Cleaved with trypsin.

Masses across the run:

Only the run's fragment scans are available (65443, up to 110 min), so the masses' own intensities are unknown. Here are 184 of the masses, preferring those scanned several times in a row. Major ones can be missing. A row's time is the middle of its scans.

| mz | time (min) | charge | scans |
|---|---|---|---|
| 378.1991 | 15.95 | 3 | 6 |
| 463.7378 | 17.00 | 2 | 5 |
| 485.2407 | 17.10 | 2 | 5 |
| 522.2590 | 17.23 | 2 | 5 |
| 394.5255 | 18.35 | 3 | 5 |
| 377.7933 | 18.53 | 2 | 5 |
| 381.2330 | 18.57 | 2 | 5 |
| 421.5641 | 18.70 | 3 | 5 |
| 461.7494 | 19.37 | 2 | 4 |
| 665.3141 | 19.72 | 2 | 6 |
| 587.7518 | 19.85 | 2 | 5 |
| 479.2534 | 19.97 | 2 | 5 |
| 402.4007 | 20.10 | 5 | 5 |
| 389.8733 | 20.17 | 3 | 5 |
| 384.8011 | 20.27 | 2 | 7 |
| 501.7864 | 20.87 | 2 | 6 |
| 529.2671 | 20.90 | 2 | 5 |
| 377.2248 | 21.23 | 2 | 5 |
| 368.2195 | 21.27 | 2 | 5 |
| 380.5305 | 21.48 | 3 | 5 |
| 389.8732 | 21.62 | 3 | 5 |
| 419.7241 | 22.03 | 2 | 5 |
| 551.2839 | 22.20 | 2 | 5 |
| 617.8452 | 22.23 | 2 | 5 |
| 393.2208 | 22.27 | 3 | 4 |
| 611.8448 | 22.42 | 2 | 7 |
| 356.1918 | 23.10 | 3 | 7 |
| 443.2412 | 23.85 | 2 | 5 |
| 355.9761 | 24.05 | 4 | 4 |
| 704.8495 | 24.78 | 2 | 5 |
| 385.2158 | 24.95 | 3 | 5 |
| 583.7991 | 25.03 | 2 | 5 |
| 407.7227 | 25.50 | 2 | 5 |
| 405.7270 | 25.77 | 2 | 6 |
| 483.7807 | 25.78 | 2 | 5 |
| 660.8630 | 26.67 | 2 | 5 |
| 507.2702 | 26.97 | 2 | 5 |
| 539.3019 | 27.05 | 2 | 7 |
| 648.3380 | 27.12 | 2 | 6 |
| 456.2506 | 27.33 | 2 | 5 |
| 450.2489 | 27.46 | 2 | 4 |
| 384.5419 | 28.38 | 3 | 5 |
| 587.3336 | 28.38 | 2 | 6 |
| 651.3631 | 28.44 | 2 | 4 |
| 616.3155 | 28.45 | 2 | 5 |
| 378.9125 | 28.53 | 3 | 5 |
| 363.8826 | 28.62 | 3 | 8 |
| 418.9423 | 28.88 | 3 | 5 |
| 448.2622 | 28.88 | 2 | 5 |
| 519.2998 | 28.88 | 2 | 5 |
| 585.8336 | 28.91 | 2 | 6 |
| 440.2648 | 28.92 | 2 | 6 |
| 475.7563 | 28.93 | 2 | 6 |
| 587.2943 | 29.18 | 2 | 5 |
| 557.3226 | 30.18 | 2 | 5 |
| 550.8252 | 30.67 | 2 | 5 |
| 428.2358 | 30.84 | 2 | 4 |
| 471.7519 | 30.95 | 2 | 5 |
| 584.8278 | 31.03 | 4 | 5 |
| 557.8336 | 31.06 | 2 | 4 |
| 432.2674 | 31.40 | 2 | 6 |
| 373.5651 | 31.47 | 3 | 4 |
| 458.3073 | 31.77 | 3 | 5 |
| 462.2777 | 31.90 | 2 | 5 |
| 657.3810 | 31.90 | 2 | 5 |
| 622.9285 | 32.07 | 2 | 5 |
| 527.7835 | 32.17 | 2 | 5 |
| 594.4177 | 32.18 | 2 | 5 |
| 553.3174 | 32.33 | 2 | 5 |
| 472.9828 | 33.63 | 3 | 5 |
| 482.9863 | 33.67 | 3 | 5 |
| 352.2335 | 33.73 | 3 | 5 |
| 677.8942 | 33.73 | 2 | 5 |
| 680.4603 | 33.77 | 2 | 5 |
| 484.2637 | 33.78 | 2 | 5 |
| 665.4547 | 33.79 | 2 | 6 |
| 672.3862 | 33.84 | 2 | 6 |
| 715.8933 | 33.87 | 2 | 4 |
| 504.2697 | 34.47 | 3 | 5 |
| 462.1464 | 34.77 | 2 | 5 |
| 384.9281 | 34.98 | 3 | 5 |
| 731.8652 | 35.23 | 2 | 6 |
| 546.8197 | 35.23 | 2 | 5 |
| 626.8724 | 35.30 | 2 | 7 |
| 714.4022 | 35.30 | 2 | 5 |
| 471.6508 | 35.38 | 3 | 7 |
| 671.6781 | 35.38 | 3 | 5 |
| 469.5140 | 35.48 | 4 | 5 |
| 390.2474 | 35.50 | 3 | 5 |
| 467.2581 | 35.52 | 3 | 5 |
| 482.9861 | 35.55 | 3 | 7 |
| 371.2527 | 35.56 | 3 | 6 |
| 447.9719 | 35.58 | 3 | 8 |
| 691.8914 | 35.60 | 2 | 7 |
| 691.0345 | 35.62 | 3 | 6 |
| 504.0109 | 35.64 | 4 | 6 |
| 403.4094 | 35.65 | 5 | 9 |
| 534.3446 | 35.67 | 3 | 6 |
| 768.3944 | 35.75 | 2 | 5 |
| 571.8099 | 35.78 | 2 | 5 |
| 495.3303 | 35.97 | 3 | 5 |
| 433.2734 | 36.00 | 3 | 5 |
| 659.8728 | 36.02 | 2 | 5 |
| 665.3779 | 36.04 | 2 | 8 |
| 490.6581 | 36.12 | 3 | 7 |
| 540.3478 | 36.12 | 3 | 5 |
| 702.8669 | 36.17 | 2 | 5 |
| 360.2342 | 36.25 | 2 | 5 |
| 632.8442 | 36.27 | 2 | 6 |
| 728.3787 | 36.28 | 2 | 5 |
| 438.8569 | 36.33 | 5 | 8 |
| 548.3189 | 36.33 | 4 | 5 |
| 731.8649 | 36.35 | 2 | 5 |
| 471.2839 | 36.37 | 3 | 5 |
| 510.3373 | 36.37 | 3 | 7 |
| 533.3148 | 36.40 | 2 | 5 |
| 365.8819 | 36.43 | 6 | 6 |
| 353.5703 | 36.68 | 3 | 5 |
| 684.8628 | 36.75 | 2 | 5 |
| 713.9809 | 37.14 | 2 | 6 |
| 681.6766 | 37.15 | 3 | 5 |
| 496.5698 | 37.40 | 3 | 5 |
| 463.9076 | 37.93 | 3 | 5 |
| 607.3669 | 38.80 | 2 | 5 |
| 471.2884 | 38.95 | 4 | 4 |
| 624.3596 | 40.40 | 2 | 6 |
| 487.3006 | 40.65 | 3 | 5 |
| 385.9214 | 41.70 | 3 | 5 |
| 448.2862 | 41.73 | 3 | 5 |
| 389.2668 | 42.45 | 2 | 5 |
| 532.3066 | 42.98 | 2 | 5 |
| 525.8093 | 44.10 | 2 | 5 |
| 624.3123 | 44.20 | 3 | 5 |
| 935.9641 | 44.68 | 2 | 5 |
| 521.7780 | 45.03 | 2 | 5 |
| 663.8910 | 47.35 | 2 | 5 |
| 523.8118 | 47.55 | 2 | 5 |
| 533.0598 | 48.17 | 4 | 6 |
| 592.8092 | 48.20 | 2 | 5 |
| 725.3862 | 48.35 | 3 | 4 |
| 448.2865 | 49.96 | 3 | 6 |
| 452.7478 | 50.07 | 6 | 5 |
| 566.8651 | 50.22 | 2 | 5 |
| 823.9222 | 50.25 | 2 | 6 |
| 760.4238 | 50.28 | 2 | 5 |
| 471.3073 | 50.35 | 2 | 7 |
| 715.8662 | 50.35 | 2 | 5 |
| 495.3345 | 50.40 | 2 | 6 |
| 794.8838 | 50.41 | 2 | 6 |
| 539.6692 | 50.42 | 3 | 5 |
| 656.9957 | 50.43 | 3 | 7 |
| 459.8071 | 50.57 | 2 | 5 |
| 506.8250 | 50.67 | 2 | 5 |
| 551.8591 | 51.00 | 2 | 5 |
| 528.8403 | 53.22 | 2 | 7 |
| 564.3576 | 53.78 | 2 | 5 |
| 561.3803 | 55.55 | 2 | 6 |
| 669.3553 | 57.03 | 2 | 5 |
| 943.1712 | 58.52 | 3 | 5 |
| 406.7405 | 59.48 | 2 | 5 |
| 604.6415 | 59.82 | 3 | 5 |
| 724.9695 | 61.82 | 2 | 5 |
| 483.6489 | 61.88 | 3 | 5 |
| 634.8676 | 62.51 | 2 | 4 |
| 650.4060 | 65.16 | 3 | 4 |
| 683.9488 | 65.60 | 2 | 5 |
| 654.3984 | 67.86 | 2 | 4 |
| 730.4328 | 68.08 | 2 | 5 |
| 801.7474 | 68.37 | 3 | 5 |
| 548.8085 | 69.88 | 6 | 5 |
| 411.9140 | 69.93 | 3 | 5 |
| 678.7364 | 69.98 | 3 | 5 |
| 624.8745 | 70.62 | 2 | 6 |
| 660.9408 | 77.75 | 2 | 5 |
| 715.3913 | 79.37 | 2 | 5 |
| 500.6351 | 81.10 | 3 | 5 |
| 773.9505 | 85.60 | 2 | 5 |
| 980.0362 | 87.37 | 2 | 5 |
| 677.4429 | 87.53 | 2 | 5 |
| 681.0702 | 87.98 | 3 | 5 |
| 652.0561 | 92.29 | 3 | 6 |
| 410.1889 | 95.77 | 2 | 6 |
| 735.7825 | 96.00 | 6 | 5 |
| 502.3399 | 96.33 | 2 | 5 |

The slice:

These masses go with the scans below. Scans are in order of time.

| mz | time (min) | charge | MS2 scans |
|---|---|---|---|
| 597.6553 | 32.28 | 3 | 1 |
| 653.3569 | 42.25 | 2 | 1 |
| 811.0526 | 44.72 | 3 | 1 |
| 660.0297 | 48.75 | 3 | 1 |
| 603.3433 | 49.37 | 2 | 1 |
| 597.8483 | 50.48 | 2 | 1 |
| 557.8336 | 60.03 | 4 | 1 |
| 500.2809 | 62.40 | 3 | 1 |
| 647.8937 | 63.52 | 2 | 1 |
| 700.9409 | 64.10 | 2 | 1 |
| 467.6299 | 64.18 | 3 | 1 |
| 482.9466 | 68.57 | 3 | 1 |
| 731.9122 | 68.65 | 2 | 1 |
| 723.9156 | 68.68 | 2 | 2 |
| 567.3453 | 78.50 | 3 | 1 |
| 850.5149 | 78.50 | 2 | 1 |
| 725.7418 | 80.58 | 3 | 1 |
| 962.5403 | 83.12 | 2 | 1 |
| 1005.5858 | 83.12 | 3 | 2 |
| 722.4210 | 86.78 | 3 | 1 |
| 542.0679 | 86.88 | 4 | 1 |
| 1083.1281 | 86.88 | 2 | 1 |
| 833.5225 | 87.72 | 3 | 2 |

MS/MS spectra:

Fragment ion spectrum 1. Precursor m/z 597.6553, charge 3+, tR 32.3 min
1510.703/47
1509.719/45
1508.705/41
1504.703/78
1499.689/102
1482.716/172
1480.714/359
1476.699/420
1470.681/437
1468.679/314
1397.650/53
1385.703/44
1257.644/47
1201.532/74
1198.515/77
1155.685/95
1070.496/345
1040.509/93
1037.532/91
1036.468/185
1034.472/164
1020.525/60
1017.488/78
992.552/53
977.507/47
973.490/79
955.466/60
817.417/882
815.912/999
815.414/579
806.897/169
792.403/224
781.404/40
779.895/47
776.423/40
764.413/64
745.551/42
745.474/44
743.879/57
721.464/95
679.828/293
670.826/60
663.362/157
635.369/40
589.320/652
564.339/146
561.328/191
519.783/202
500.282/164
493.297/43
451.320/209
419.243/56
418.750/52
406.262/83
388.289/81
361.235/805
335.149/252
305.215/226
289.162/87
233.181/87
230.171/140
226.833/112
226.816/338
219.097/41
Peak identities: 451.320 -> y1; 721.464 -> y3; 361.235 -> y3^2+; 418.750 -> y4^2+; 500.282 -> y5^2+; 1257.644 -> y7; 1385.703 -> y8; 406.262 -> b1; 663.362 -> b3; 792.403 -> b4; 955.466 -> b5; 1070.496 -> b6; 670.826 -> b8^2+; 635.369 -> a3; 764.413 -> a4; 305.215 -> intact tag
Matches: {"[+304.2071]-TQEEYDNRK[+304.2071]": "very high, 99%"}

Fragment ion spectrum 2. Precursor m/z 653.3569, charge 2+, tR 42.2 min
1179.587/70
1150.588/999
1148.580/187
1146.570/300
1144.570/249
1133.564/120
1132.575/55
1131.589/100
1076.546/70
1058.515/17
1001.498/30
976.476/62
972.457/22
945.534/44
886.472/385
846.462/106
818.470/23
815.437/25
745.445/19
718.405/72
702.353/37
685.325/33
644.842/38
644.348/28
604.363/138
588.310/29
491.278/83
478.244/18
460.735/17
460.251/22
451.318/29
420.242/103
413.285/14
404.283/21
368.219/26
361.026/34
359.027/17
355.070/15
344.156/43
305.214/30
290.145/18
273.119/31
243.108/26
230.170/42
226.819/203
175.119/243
Peak identities: 175.119 -> y1; 290.145 -> y2; 460.251 -> y4; 588.310 -> y5; 702.353 -> y6; 815.437 -> y7; 886.472 -> y8; 420.242 -> b1; 491.278 -> b2; 604.363 -> b3; 718.405 -> b4; 846.462 -> b5; 945.534 -> b6; 1131.589 -> b8; 273.119 -> y2-17; 344.156 -> y3-17; 685.325 -> y6-17; 818.470 -> a5; 644.348 -> p-18^2+; 644.842 -> p-17^2+; 305.214 -> intact tag
Matches: {"[+304.2071]-DAINQVADR": "very high, 99%"}

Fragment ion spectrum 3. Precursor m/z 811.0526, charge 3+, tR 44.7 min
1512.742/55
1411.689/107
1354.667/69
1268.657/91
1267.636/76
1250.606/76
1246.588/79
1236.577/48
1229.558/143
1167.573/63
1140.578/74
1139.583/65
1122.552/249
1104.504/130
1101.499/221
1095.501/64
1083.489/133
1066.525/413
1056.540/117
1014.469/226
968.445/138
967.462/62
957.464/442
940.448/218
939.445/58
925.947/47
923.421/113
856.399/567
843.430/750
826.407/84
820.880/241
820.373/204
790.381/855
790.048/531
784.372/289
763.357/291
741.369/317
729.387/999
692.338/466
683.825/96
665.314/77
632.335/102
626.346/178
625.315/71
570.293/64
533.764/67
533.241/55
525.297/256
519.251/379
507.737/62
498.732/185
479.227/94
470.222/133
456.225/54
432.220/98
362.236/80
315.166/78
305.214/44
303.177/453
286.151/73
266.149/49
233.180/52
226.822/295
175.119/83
Peak identities: 175.119 -> y1; 303.177 -> y2; 432.220 -> y3; 519.251 -> y4; 632.335 -> y5; 729.387 -> y6; 843.430 -> y7; 1056.540 -> y9; 362.236 -> b1; 525.297 -> b2; 626.346 -> b3; 741.369 -> b4; 856.399 -> b5; 1014.469 -> b7; 286.151 -> y2-17; 826.407 -> y7-17; 940.448 -> y8-17; 305.214 -> intact tag
Matches: {"[+304.2071]-GYTDDTGTQMVNNPLSEQR with an M+1 precursor": "high, 90%"}

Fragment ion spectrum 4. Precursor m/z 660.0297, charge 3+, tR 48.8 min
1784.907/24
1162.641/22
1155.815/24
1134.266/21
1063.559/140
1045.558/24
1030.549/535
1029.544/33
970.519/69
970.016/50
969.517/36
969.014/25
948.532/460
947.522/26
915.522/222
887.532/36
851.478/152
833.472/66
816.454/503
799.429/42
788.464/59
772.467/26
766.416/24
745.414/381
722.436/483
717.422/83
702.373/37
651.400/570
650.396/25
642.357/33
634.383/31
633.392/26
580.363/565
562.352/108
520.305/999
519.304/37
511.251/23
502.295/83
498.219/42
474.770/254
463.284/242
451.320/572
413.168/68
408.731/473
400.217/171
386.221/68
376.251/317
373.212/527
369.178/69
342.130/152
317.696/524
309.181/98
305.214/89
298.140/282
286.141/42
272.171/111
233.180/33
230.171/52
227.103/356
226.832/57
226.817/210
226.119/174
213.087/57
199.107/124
Peak identities: 451.320 -> y1; 580.363 -> y2; 651.400 -> y3; 722.436 -> y4; 851.478 -> y5; 948.532 -> y6; 474.770 -> y6^2+; 1063.559 -> y7; 376.251 -> b1; 463.284 -> b2; 520.305 -> b3; 745.414 -> b5; 816.454 -> b6; 915.522 -> b7; 1030.549 -> b8; 562.352 -> y2-18; 633.392 -> y3-18; 833.472 -> y5-18; 1045.558 -> y7-18; 502.295 -> b3-18; 799.429 -> b6-17; 717.422 -> a5; 788.464 -> a6; 887.532 -> a7; 199.107 -> internal-PE-28; 213.087 -> internal-DP; 226.119 -> internal-PQ; 227.103 -> internal-PE; 286.141 -> internal-AVD; 298.140 -> internal-PEA; 342.130 -> internal-DPE; 369.178 -> internal-PEAA; 413.168 -> internal-DPEA; 498.219 -> internal-PEAAE; 511.251 -> internal-PQAVD; 305.214 -> intact tag
Matches: {"[+304.2071]-ASGPQAVDPEAAEK[+304.2071]": "very high, 99%"}

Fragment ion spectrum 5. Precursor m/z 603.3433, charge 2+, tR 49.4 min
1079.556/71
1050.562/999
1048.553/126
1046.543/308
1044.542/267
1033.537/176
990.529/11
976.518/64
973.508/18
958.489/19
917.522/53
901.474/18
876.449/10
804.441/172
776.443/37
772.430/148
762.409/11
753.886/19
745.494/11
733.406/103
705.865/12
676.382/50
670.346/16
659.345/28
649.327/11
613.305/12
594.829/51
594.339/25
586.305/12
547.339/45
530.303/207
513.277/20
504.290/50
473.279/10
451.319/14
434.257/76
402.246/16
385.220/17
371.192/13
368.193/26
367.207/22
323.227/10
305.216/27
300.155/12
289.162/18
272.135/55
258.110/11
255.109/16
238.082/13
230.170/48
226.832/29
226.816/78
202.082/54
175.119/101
Peak identities: 175.119 -> y1; 289.162 -> y2; 402.246 -> y3; 473.279 -> y4; 530.303 -> y5; 659.345 -> y6; 772.430 -> y7; 434.257 -> b1; 547.339 -> b2; 676.382 -> b3; 733.406 -> b4; 804.441 -> b5; 917.522 -> b6; 272.135 -> y2-17; 385.220 -> y3-17; 513.277 -> y5-17; 776.443 -> a5; 594.339 -> p-18^2+; 594.829 -> p-17^2+; 258.110 -> internal-EGA; 300.155 -> internal-LEG; 371.192 -> internal-LEGA; 305.216 -> intact tag
Matches: {"[+304.2071]-ELEGALNR": "very high, 99%"}

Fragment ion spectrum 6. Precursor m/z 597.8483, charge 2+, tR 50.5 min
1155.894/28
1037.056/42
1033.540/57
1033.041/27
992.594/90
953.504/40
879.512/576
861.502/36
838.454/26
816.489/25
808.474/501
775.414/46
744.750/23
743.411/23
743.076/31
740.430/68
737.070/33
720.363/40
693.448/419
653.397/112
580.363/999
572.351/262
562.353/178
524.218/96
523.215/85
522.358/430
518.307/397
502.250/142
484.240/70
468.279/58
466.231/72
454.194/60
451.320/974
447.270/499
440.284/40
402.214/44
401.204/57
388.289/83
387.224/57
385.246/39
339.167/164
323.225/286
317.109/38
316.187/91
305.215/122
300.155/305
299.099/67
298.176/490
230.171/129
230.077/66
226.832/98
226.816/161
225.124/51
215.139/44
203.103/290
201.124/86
Peak identities: 451.320 -> y1; 580.363 -> y2; 693.448 -> y3; 808.474 -> y4; 879.512 -> y5; 992.594 -> y6; 203.103 -> b2; 316.187 -> b3; 387.224 -> b4; 502.250 -> b5; 562.353 -> y2-18; 861.502 -> y5-18; 298.176 -> b3-18; 484.240 -> b5-18; 215.139 -> internal-TI; 300.155 -> internal-IAD; 401.204 -> internal-TIAD; 305.215 -> intact tag
Matches: {"TTIADIEK[+304.2071]": "very high, 99%"}

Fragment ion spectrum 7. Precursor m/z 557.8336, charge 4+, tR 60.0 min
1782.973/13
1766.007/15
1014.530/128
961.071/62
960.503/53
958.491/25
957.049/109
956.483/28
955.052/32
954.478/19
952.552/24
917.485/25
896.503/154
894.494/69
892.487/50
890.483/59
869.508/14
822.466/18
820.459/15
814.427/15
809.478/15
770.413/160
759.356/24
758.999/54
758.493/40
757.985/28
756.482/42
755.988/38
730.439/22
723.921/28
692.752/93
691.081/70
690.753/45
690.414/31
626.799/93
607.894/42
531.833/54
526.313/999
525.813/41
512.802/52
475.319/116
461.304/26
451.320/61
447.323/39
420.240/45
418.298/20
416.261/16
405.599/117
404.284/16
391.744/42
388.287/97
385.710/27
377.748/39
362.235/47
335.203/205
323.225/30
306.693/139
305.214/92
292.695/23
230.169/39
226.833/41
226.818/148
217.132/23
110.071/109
Peak identities: 416.261 -> y3; 770.413 -> y6; 385.710 -> y6^2+; 917.485 -> y7; 1014.530 -> y8; 723.921 -> y9^2+; 362.235 -> b1; 475.319 -> b2; 306.693 -> b3^2+; 335.203 -> b4^2+; 391.744 -> b5^2+; 607.894 -> b6^2+; 405.599 -> b6^3+; 447.323 -> a2; 110.071 -> imm(H); 305.214 -> intact tag
Matches: {"[+304.2071]-GIHGLK[+304.2071]PFPQEIQR": "very high, 99%"}

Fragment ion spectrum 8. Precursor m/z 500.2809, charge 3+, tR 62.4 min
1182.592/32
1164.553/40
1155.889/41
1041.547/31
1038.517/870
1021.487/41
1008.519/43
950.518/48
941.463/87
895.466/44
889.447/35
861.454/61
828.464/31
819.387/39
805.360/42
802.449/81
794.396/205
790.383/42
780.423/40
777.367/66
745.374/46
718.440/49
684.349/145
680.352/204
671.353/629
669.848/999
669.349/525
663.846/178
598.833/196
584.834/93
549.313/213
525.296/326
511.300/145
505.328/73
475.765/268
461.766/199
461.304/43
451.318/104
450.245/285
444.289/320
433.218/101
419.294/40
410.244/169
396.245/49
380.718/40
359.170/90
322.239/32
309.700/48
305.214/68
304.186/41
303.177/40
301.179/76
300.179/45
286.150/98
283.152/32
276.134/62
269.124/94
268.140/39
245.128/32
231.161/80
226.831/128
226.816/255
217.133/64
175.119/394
Peak identities: 175.119 -> y1; 303.177 -> y2; 450.245 -> y3; 549.313 -> y4; 680.352 -> y5; 794.396 -> y6; 941.463 -> y7; 1038.517 -> y8; 231.161 -> b1^2+; 410.244 -> b4^2+; 950.518 -> b5; 475.765 -> b5^2+; 525.296 -> b6^2+; 598.833 -> b7^2+; 286.150 -> y2-17; 433.218 -> y3-17; 777.367 -> y6-17; 1021.487 -> y8-17; 802.449 -> b4-17; 217.133 -> internal-PF-28; 245.128 -> internal-PF; 276.134 -> internal-FQ; 359.170 -> internal-PFN; 305.214 -> intact tag
Matches: {"[+304.2071]-RPFNMVFQR": "very high, 99%"}

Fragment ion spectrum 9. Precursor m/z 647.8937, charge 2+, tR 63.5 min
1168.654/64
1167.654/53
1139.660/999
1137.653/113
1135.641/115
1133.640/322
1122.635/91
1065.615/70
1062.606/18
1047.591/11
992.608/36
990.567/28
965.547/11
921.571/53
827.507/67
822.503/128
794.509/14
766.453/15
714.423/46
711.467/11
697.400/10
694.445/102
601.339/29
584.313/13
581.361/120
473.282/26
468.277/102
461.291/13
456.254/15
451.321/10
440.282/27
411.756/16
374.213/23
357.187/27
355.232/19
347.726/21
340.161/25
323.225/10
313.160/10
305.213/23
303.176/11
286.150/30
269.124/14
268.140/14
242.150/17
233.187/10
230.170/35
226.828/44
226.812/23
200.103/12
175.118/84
Peak identities: 175.118 -> y1; 303.176 -> y2; 374.213 -> y3; 473.282 -> y4; 601.339 -> y5; 714.423 -> y6; 827.507 -> y7; 468.277 -> b1; 581.361 -> b2; 694.445 -> b3; 822.503 -> b4; 921.571 -> b5; 992.608 -> b6; 286.150 -> y2-17; 357.187 -> y3-17; 456.254 -> y4-17; 584.313 -> y5-17; 697.400 -> y6-17; 440.282 -> a1; 794.509 -> a4; 355.232 -> internal-ILQ; 305.213 -> intact tag
Matches: {"[+304.2071]-YILQVAQR": "very high, 99%"}

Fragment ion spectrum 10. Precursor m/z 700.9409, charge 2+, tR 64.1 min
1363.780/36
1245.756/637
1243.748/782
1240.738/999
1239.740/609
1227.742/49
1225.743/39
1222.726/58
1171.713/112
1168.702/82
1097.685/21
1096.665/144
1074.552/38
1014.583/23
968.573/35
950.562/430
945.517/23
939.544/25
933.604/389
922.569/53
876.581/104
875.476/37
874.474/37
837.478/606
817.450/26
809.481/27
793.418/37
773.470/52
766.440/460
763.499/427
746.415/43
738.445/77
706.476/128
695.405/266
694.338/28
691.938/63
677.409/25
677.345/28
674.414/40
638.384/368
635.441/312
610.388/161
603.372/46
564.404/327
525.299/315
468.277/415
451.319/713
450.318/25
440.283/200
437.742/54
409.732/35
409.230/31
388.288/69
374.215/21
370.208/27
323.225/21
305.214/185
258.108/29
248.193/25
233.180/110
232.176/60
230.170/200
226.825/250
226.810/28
Peak identities: 451.319 -> y1; 564.404 -> y2; 635.441 -> y3; 706.476 -> y4; 763.499 -> y5; 876.581 -> y6; 933.604 -> y7; 468.277 -> b1; 525.299 -> b2; 638.384 -> b3; 695.405 -> b4; 766.440 -> b5; 837.478 -> b6; 950.562 -> b7; 440.283 -> a1; 610.388 -> a3; 738.445 -> a5; 809.481 -> a6; 922.569 -> a7; 691.938 -> p-18^2+; 305.214 -> intact tag
Matches: {"[+304.2071]-YGLGAAIK[+304.2071]": "very high, 99%"}

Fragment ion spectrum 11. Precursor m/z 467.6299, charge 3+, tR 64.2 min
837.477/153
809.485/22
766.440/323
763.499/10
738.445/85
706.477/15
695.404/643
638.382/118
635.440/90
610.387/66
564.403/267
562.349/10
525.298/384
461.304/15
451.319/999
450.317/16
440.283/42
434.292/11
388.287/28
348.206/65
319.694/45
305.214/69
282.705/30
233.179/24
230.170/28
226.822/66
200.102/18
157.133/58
The same neutral mass as scan 10, in a different charge state and at about the same time. The peaks in common include that scan's b4, b5, b6, y1, y2, y3, y4 and y5.
Peak identities: 451.319 -> y1; 564.403 -> y2; 282.705 -> y2^2+; 635.440 -> y3; 706.477 -> y4; 763.499 -> y5; 525.298 -> b2; 638.382 -> b3; 695.404 -> b4; 766.440 -> b5; 837.477 -> b6; 434.292 -> y1-17; 440.283 -> a1; 610.387 -> a3; 738.445 -> a5; 809.485 -> a6; 200.102 -> internal-GAA; 305.214 -> intact tag
Matches: {"[+304.2071]-YGLGAAIK[+304.2071]": "very high, 99%"}

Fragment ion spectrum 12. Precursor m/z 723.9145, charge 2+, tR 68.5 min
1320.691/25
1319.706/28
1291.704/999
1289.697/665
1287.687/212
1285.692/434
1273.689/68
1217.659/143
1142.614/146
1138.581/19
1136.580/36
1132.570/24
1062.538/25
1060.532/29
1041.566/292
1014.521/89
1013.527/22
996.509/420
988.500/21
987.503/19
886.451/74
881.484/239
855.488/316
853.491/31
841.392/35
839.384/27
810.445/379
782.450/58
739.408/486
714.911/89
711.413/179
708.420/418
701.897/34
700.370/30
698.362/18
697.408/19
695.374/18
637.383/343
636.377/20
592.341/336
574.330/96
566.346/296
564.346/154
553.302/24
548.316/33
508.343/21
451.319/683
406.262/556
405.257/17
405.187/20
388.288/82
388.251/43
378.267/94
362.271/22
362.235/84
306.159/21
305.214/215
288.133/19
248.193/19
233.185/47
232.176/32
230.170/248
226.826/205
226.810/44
Peak identities: 451.319 -> y1; 566.346 -> y2; 637.383 -> y3; 708.420 -> y4; 855.488 -> y5; 1041.566 -> y6; 406.262 -> b1; 592.341 -> b2; 739.408 -> b3; 810.445 -> b4; 881.484 -> b5; 996.509 -> b6; 574.330 -> b2-18; 378.267 -> a1; 564.346 -> a2; 711.413 -> a3; 782.450 -> a4; 853.491 -> a5; 714.911 -> p-18^2+; 305.214 -> intact tag
Matches: {"[+304.2071]-TWFAADK[+304.2071]": "very high, 99%"}

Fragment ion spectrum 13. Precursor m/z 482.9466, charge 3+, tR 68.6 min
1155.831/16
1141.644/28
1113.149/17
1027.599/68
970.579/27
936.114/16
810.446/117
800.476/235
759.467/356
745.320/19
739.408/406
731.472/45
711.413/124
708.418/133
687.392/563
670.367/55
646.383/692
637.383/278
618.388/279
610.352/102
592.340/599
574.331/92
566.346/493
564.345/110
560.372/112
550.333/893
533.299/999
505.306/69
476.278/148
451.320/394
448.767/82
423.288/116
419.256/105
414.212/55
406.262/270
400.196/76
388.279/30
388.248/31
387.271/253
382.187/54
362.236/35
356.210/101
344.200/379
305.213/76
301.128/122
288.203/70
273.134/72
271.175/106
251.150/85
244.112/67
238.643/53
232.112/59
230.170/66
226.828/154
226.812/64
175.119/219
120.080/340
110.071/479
Same neutral mass as scan 12, at another charge and at about the same time. Recurring here: that scan's b1, b2, b3, b4, y1, y2, y3 and y4.
Peak identities: 451.320 -> y1; 566.346 -> y2; 637.383 -> y3; 708.418 -> y4; 406.262 -> b1; 592.340 -> b2; 739.408 -> b3; 810.446 -> b4; 574.331 -> b2-18; 564.345 -> a2; 711.413 -> a3; 120.080 -> imm(F); 305.213 -> intact tag
Matches: {"[+304.2071]-TWFAADK[+304.2071]": "very high, 99%"}
Likely interfering peptide: [+304.2071]-NGGILHYVLR (3+), giving 175.119 -> y1; 288.203 -> y2; 387.271 -> y3; 476.278 -> b2; 533.299 -> b3; 550.333 -> y4; 646.383 -> b4; 687.392 -> y5; 759.467 -> b5; 800.476 -> y6; 970.579 -> y8; 1027.599 -> y9

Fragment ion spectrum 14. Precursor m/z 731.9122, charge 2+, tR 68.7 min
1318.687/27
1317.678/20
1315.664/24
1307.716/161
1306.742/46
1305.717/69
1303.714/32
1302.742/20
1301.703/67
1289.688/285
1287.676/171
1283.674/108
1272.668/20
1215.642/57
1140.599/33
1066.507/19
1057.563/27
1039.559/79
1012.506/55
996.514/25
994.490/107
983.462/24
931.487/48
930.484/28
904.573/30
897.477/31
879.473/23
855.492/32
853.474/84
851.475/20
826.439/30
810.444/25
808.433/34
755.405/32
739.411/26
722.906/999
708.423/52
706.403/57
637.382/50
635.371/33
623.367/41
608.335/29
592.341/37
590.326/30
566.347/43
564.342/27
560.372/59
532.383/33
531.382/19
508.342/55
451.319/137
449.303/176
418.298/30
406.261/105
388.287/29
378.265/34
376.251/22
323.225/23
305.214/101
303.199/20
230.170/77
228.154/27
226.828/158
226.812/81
Against scan 13, this peptide measures about 15.99 Da heavier. Recurring here: that scan's b1, y1, y2, y3 and y4. Moved by the same mass: scan 13's b2 to 608.335, b3 to 755.405, b4 to 826.439.
Peak identities: 451.319 -> y1; 566.347 -> y2; 637.382 -> y3; 708.423 -> y4; 855.492 -> y5; 1057.563 -> y6; 406.261 -> b1; 608.335 -> b2; 755.405 -> b3; 826.439 -> b4; 897.477 -> b5; 1012.506 -> b6; 1039.559 -> y6-18; 590.326 -> b2-18; 808.433 -> b4-18; 879.473 -> b5-18; 994.490 -> b6-18; 378.265 -> a1; 722.906 -> p-18^2+; 305.214 -> intact tag
Matches: {"[+304.2071]-TW[+15.9949]FAADK[+304.2071]": "high, 90%"}

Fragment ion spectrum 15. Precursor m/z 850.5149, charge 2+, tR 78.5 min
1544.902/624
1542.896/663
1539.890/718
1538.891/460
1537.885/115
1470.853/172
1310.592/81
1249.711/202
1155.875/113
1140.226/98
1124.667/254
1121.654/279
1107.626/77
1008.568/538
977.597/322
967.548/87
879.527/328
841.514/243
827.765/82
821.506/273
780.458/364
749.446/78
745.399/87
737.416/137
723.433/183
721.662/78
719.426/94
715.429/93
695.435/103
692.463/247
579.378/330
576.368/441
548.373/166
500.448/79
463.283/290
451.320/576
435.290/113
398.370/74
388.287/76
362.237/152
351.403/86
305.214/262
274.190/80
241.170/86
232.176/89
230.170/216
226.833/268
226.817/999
Peak identities: 451.320 -> y1; 579.378 -> y2; 692.463 -> y3; 821.506 -> y4; 977.597 -> y6; 1124.667 -> y7; 362.237 -> b1; 463.283 -> b2; 576.368 -> b3; 723.433 -> b4; 780.458 -> b5; 879.527 -> b6; 1008.568 -> b7; 1121.654 -> b8; 1249.711 -> b9; 435.290 -> a2; 548.373 -> a3; 841.514 -> p-18^2+; 305.214 -> intact tag
Matches: {"[+304.2071]-GTIFGVEIQK[+304.2071]": "very high, 99%"}

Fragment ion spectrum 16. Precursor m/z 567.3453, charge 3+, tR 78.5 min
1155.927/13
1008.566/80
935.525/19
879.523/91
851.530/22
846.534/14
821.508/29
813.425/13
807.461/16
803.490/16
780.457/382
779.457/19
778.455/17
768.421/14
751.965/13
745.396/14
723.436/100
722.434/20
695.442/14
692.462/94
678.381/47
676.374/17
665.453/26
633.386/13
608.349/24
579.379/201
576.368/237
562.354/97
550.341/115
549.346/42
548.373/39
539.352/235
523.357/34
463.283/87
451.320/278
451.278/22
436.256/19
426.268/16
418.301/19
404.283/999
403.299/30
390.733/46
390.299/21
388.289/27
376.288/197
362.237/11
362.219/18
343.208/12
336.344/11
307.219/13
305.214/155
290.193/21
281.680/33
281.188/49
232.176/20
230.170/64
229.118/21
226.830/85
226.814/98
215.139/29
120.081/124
Same neutral mass as scan 15, in a different charge state and at about the same time. Recurring here: that scan's b4, b5, b6, b7, y1, y2, y3 and y4.
Peak identities: 451.320 -> y1; 579.379 -> y2; 290.193 -> y2^2+; 692.462 -> y3; 821.508 -> y4; 362.237 -> b1; 463.283 -> b2; 576.368 -> b3; 723.436 -> b4; 780.457 -> b5; 879.523 -> b6; 1008.566 -> b7; 562.354 -> y2-17; 281.680 -> y2-17^2+; 803.490 -> y4-18; 548.373 -> a3; 695.442 -> a4; 851.530 -> a6; 215.139 -> internal-TI; 229.118 -> internal-VE; 120.081 -> imm(F); 305.214 -> intact tag
Matches: {"[+304.2071]-GTIFGVEIQK[+304.2071]": "very high, 99%"}

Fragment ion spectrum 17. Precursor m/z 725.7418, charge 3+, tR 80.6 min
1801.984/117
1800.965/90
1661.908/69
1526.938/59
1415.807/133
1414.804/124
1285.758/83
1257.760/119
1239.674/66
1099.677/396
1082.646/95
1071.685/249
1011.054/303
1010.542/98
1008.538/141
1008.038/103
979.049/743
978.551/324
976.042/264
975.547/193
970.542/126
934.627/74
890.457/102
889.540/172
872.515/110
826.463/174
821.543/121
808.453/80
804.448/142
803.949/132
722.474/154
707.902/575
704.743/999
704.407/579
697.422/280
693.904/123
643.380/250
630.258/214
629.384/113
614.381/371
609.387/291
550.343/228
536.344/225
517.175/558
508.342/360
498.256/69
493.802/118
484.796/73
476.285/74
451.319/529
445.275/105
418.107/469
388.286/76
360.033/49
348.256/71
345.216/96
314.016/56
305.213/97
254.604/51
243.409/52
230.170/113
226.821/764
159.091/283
Peak identities: 451.319 -> y1; 614.381 -> y2; 890.457 -> y4; 345.216 -> b3^2+; 889.540 -> b5; 445.275 -> b5^2+; 493.802 -> b6^2+; 1099.677 -> b7; 550.343 -> b7^2+; 1285.758 -> b8; 643.380 -> b8^2+; 1414.804 -> b9; 707.902 -> b9^2+; 697.422 -> y3-64; 826.463 -> y4-64; 872.515 -> b5-17; 484.796 -> b6-18^2+; 1082.646 -> b7-17; 1071.685 -> a7; 1257.760 -> a8; 704.407 -> p-64^3+; 159.091 -> imm(W); 305.213 -> intact tag; 704.743 -> p-64^3+ isotope; 1415.807 -> b9 isotope
Matches: {"[+304.2071]-LRDLSPLWEM[+15.9949]YK[+304.2071]": "very high, 99%"}

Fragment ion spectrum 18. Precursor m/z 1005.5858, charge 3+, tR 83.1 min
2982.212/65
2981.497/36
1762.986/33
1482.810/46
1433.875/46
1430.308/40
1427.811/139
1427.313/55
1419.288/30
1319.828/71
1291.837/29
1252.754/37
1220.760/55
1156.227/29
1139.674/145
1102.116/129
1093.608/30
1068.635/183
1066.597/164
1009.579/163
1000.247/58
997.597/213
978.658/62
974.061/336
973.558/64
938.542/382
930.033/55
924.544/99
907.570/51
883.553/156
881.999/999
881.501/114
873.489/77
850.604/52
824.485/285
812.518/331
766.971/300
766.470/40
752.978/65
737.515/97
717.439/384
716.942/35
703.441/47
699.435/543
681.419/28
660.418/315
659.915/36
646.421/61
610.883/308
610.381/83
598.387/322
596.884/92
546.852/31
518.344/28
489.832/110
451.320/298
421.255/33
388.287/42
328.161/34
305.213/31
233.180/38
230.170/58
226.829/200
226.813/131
Peak identities: 451.320 -> y1; 598.387 -> y2; 699.435 -> y3; 812.518 -> y4; 883.553 -> y5; 997.597 -> y6; 1068.635 -> y7; 1139.674 -> y8; 1252.754 -> y9; 1482.810 -> y11; 737.515 -> b1; 850.604 -> b2; 978.658 -> b3; 489.832 -> b3^2+; 518.344 -> b4^2+; 546.852 -> b5^2+; 1220.760 -> b6; 610.883 -> b6^2+; 1319.828 -> b7; 660.418 -> b7^2+; 1433.875 -> b8; 717.439 -> b8^2+; 766.971 -> b9^2+; 824.485 -> b10^2+; 1762.986 -> b11; 881.999 -> b11^2+; 938.542 -> b12^2+; 974.061 -> b13^2+; 1009.579 -> b14^2+; 1066.597 -> b15^2+; 1102.116 -> b16^2+; 681.419 -> y3-18; 873.489 -> b11-17^2+; 930.033 -> b12-17^2+; 1093.608 -> b16-17^2+; 1291.837 -> a7; 328.161 -> internal-AANA; 305.213 -> intact tag
Matches: {"[+304.2071]-K[+304.2071]LQGGQVNVDDLAANALTFK[+304.2071]": "very high, 99%"}

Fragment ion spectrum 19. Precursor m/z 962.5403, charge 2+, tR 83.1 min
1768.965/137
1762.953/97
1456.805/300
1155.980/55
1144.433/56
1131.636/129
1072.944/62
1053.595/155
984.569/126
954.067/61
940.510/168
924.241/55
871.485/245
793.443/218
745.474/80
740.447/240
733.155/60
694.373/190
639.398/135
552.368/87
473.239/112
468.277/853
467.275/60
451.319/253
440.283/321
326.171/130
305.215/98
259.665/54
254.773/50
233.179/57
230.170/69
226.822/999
Peak identities: 451.319 -> y1; 552.368 -> y2; 639.398 -> y3; 740.447 -> y4; 871.485 -> y5; 984.569 -> y6; 1131.636 -> y7; 1456.805 -> y10; 468.277 -> b1; 694.373 -> b3; 793.443 -> b4; 940.510 -> b5; 1053.595 -> b6; 440.283 -> a1; 326.171 -> internal-PEV; 473.239 -> internal-PEVF; 305.215 -> intact tag
Matches: {"[+304.2071]-YPEVFIMTSTK[+304.2071]": "very high, 99%"}

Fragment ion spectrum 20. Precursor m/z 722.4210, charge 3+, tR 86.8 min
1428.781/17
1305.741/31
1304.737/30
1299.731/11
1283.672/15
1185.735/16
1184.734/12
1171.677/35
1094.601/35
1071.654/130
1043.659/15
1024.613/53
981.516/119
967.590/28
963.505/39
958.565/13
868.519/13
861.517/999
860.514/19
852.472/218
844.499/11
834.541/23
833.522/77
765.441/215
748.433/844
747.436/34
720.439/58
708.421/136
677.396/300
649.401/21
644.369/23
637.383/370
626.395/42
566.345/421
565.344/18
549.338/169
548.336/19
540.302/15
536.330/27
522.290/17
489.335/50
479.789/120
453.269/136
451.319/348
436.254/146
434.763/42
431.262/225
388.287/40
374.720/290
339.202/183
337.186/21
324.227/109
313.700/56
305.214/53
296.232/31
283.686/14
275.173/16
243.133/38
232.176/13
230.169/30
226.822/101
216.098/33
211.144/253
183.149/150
Peak identities: 451.319 -> y1; 566.345 -> y2; 637.383 -> y3; 708.421 -> y4; 765.441 -> y5; 852.472 -> y6; 981.516 -> y7; 1094.601 -> y8; 1304.737 -> y10; 436.254 -> b1; 549.338 -> b2; 677.396 -> b3; 748.433 -> b4; 861.517 -> b5; 958.565 -> b6; 1071.654 -> b7; 1184.734 -> b8; 548.336 -> y2-18; 747.436 -> y5-18; 963.505 -> y7-18; 649.401 -> a3; 720.439 -> a4; 833.522 -> a5; 1043.659 -> a7; 183.149 -> internal-LP-28; 211.144 -> internal-LP; 216.098 -> internal-SGA; 243.133 -> internal-IE; 324.227 -> internal-LPL; 453.269 -> internal-PLIE; 540.302 -> internal-PLIES; 305.214 -> intact tag; 1185.735 -> b8 isotope; 1305.741 -> y10 isotope
Matches: {"[+304.2071]-MLQALPLIESGAADK[+304.2071]": "very high, 99%"}

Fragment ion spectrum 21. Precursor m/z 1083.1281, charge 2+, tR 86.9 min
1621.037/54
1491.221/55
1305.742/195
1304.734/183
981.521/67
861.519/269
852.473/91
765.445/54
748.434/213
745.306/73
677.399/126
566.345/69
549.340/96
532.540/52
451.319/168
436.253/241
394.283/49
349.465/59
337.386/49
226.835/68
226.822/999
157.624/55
Same neutral mass as scan 20, at another charge and at about the same time. The peaks in common include scan 20's b4, b5, y1, y2, y5, y6, y7 and y10.
Peak identities: 451.319 -> y1; 566.345 -> y2; 765.445 -> y5; 852.473 -> y6; 981.521 -> y7; 1304.734 -> y10; 436.253 -> b1; 549.340 -> b2; 677.399 -> b3; 748.434 -> b4; 861.519 -> b5; 1305.742 -> y10 isotope
Matches: {"[+304.2071]-MLQALPLIESGAADK[+304.2071]": "very high, 99%"}

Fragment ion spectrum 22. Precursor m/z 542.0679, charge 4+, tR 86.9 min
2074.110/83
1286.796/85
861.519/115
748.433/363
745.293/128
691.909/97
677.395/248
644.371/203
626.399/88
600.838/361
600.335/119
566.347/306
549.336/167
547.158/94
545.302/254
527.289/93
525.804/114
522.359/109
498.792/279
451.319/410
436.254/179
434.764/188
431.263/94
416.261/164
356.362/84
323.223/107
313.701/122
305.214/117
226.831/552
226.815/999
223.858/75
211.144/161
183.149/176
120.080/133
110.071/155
Same neutral mass as scan 21, at another charge and at about the same time. Recurring here: scan 21's b1, b2, b3, b4, b5, y1 and y2.
Peak identities: 451.319 -> y1; 566.347 -> y2; 436.254 -> b1; 549.336 -> b2; 677.395 -> b3; 748.433 -> b4; 861.519 -> b5; 305.214 -> intact tag
Matches: {"[+304.2071]-MLQALPLIESGAADK[+304.2071]": "very high, 99%"}

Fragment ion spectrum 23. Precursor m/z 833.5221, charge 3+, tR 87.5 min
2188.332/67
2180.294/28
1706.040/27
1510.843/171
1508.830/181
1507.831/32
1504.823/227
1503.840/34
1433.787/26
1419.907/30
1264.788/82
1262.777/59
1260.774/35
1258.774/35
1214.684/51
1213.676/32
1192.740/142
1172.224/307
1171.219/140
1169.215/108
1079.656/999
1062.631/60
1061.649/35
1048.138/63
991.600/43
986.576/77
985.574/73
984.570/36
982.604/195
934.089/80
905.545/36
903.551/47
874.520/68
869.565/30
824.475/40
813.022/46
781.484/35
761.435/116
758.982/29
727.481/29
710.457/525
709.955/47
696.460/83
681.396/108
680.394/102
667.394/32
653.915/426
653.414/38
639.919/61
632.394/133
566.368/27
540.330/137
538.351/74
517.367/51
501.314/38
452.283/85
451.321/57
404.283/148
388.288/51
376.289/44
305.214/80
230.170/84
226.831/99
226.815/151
Peak identities: 501.314 -> y5; 727.481 -> y7; 982.604 -> y10; 1079.656 -> y11; 540.330 -> y11^2+; 1192.740 -> y12; 813.022 -> y13^2+; 869.565 -> y14^2+; 934.089 -> y15^2+; 991.600 -> y16^2+; 1048.138 -> y17^2+; 404.283 -> b1; 517.367 -> b2; 632.394 -> b3; 761.435 -> b4; 874.520 -> b5; 653.915 -> b6^2+; 1419.907 -> b7; 710.457 -> b7^2+; 758.982 -> b8^2+; 1061.649 -> y11-18; 1062.631 -> y11-17; 376.289 -> a1; 305.214 -> intact tag
Matches: {"[+304.2071]-VIDEIK[+304.2071]LPPGTIIGAVVR": "very high, 99%"}

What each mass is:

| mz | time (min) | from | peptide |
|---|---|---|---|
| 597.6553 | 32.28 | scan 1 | [+304.2071]-TQEEYDNRK[+304.2071] |
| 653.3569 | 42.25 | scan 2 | [+304.2071]-DAINQVADR |
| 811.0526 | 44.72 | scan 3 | [+304.2071]-GYTDDTGTQMVNNPLSEQR with an M+1 precursor |
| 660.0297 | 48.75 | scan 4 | [+304.2071]-ASGPQAVDPEAAEK[+304.2071] |
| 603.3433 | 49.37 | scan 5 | [+304.2071]-ELEGALNR |
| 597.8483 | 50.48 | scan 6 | TTIADIEK[+304.2071] |
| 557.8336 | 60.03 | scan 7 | [+304.2071]-GIHGLK[+304.2071]PFPQEIQR |
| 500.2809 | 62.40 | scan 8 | [+304.2071]-RPFNMVFQR |
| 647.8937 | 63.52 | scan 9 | [+304.2071]-YILQVAQR |
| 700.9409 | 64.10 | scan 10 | [+304.2071]-YGLGAAIK[+304.2071] |
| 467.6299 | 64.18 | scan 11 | [+304.2071]-YGLGAAIK[+304.2071] |
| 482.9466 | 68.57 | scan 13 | [+304.2071]-TWFAADK[+304.2071] |
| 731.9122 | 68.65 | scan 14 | [+304.2071]-TW[+15.9949]FAADK[+304.2071] |
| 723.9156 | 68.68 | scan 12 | [+304.2071]-TWFAADK[+304.2071] |
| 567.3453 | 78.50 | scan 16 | [+304.2071]-GTIFGVEIQK[+304.2071] |
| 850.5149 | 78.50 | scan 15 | [+304.2071]-GTIFGVEIQK[+304.2071] |
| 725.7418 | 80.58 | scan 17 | [+304.2071]-LRDLSPLWEM[+15.9949]YK[+304.2071] |
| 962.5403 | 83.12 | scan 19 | [+304.2071]-YPEVFIMTSTK[+304.2071] |
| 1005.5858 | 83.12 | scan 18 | [+304.2071]-K[+304.2071]LQGGQVNVDDLAANALTFK[+304.2071] |
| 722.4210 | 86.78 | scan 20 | [+304.2071]-MLQALPLIESGAADK[+304.2071] |
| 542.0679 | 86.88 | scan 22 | [+304.2071]-MLQALPLIESGAADK[+304.2071] |
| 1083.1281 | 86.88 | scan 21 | [+304.2071]-MLQALPLIESGAADK[+304.2071] |
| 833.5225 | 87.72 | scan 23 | [+304.2071]-VIDEIK[+304.2071]LPPGTIIGAVVR |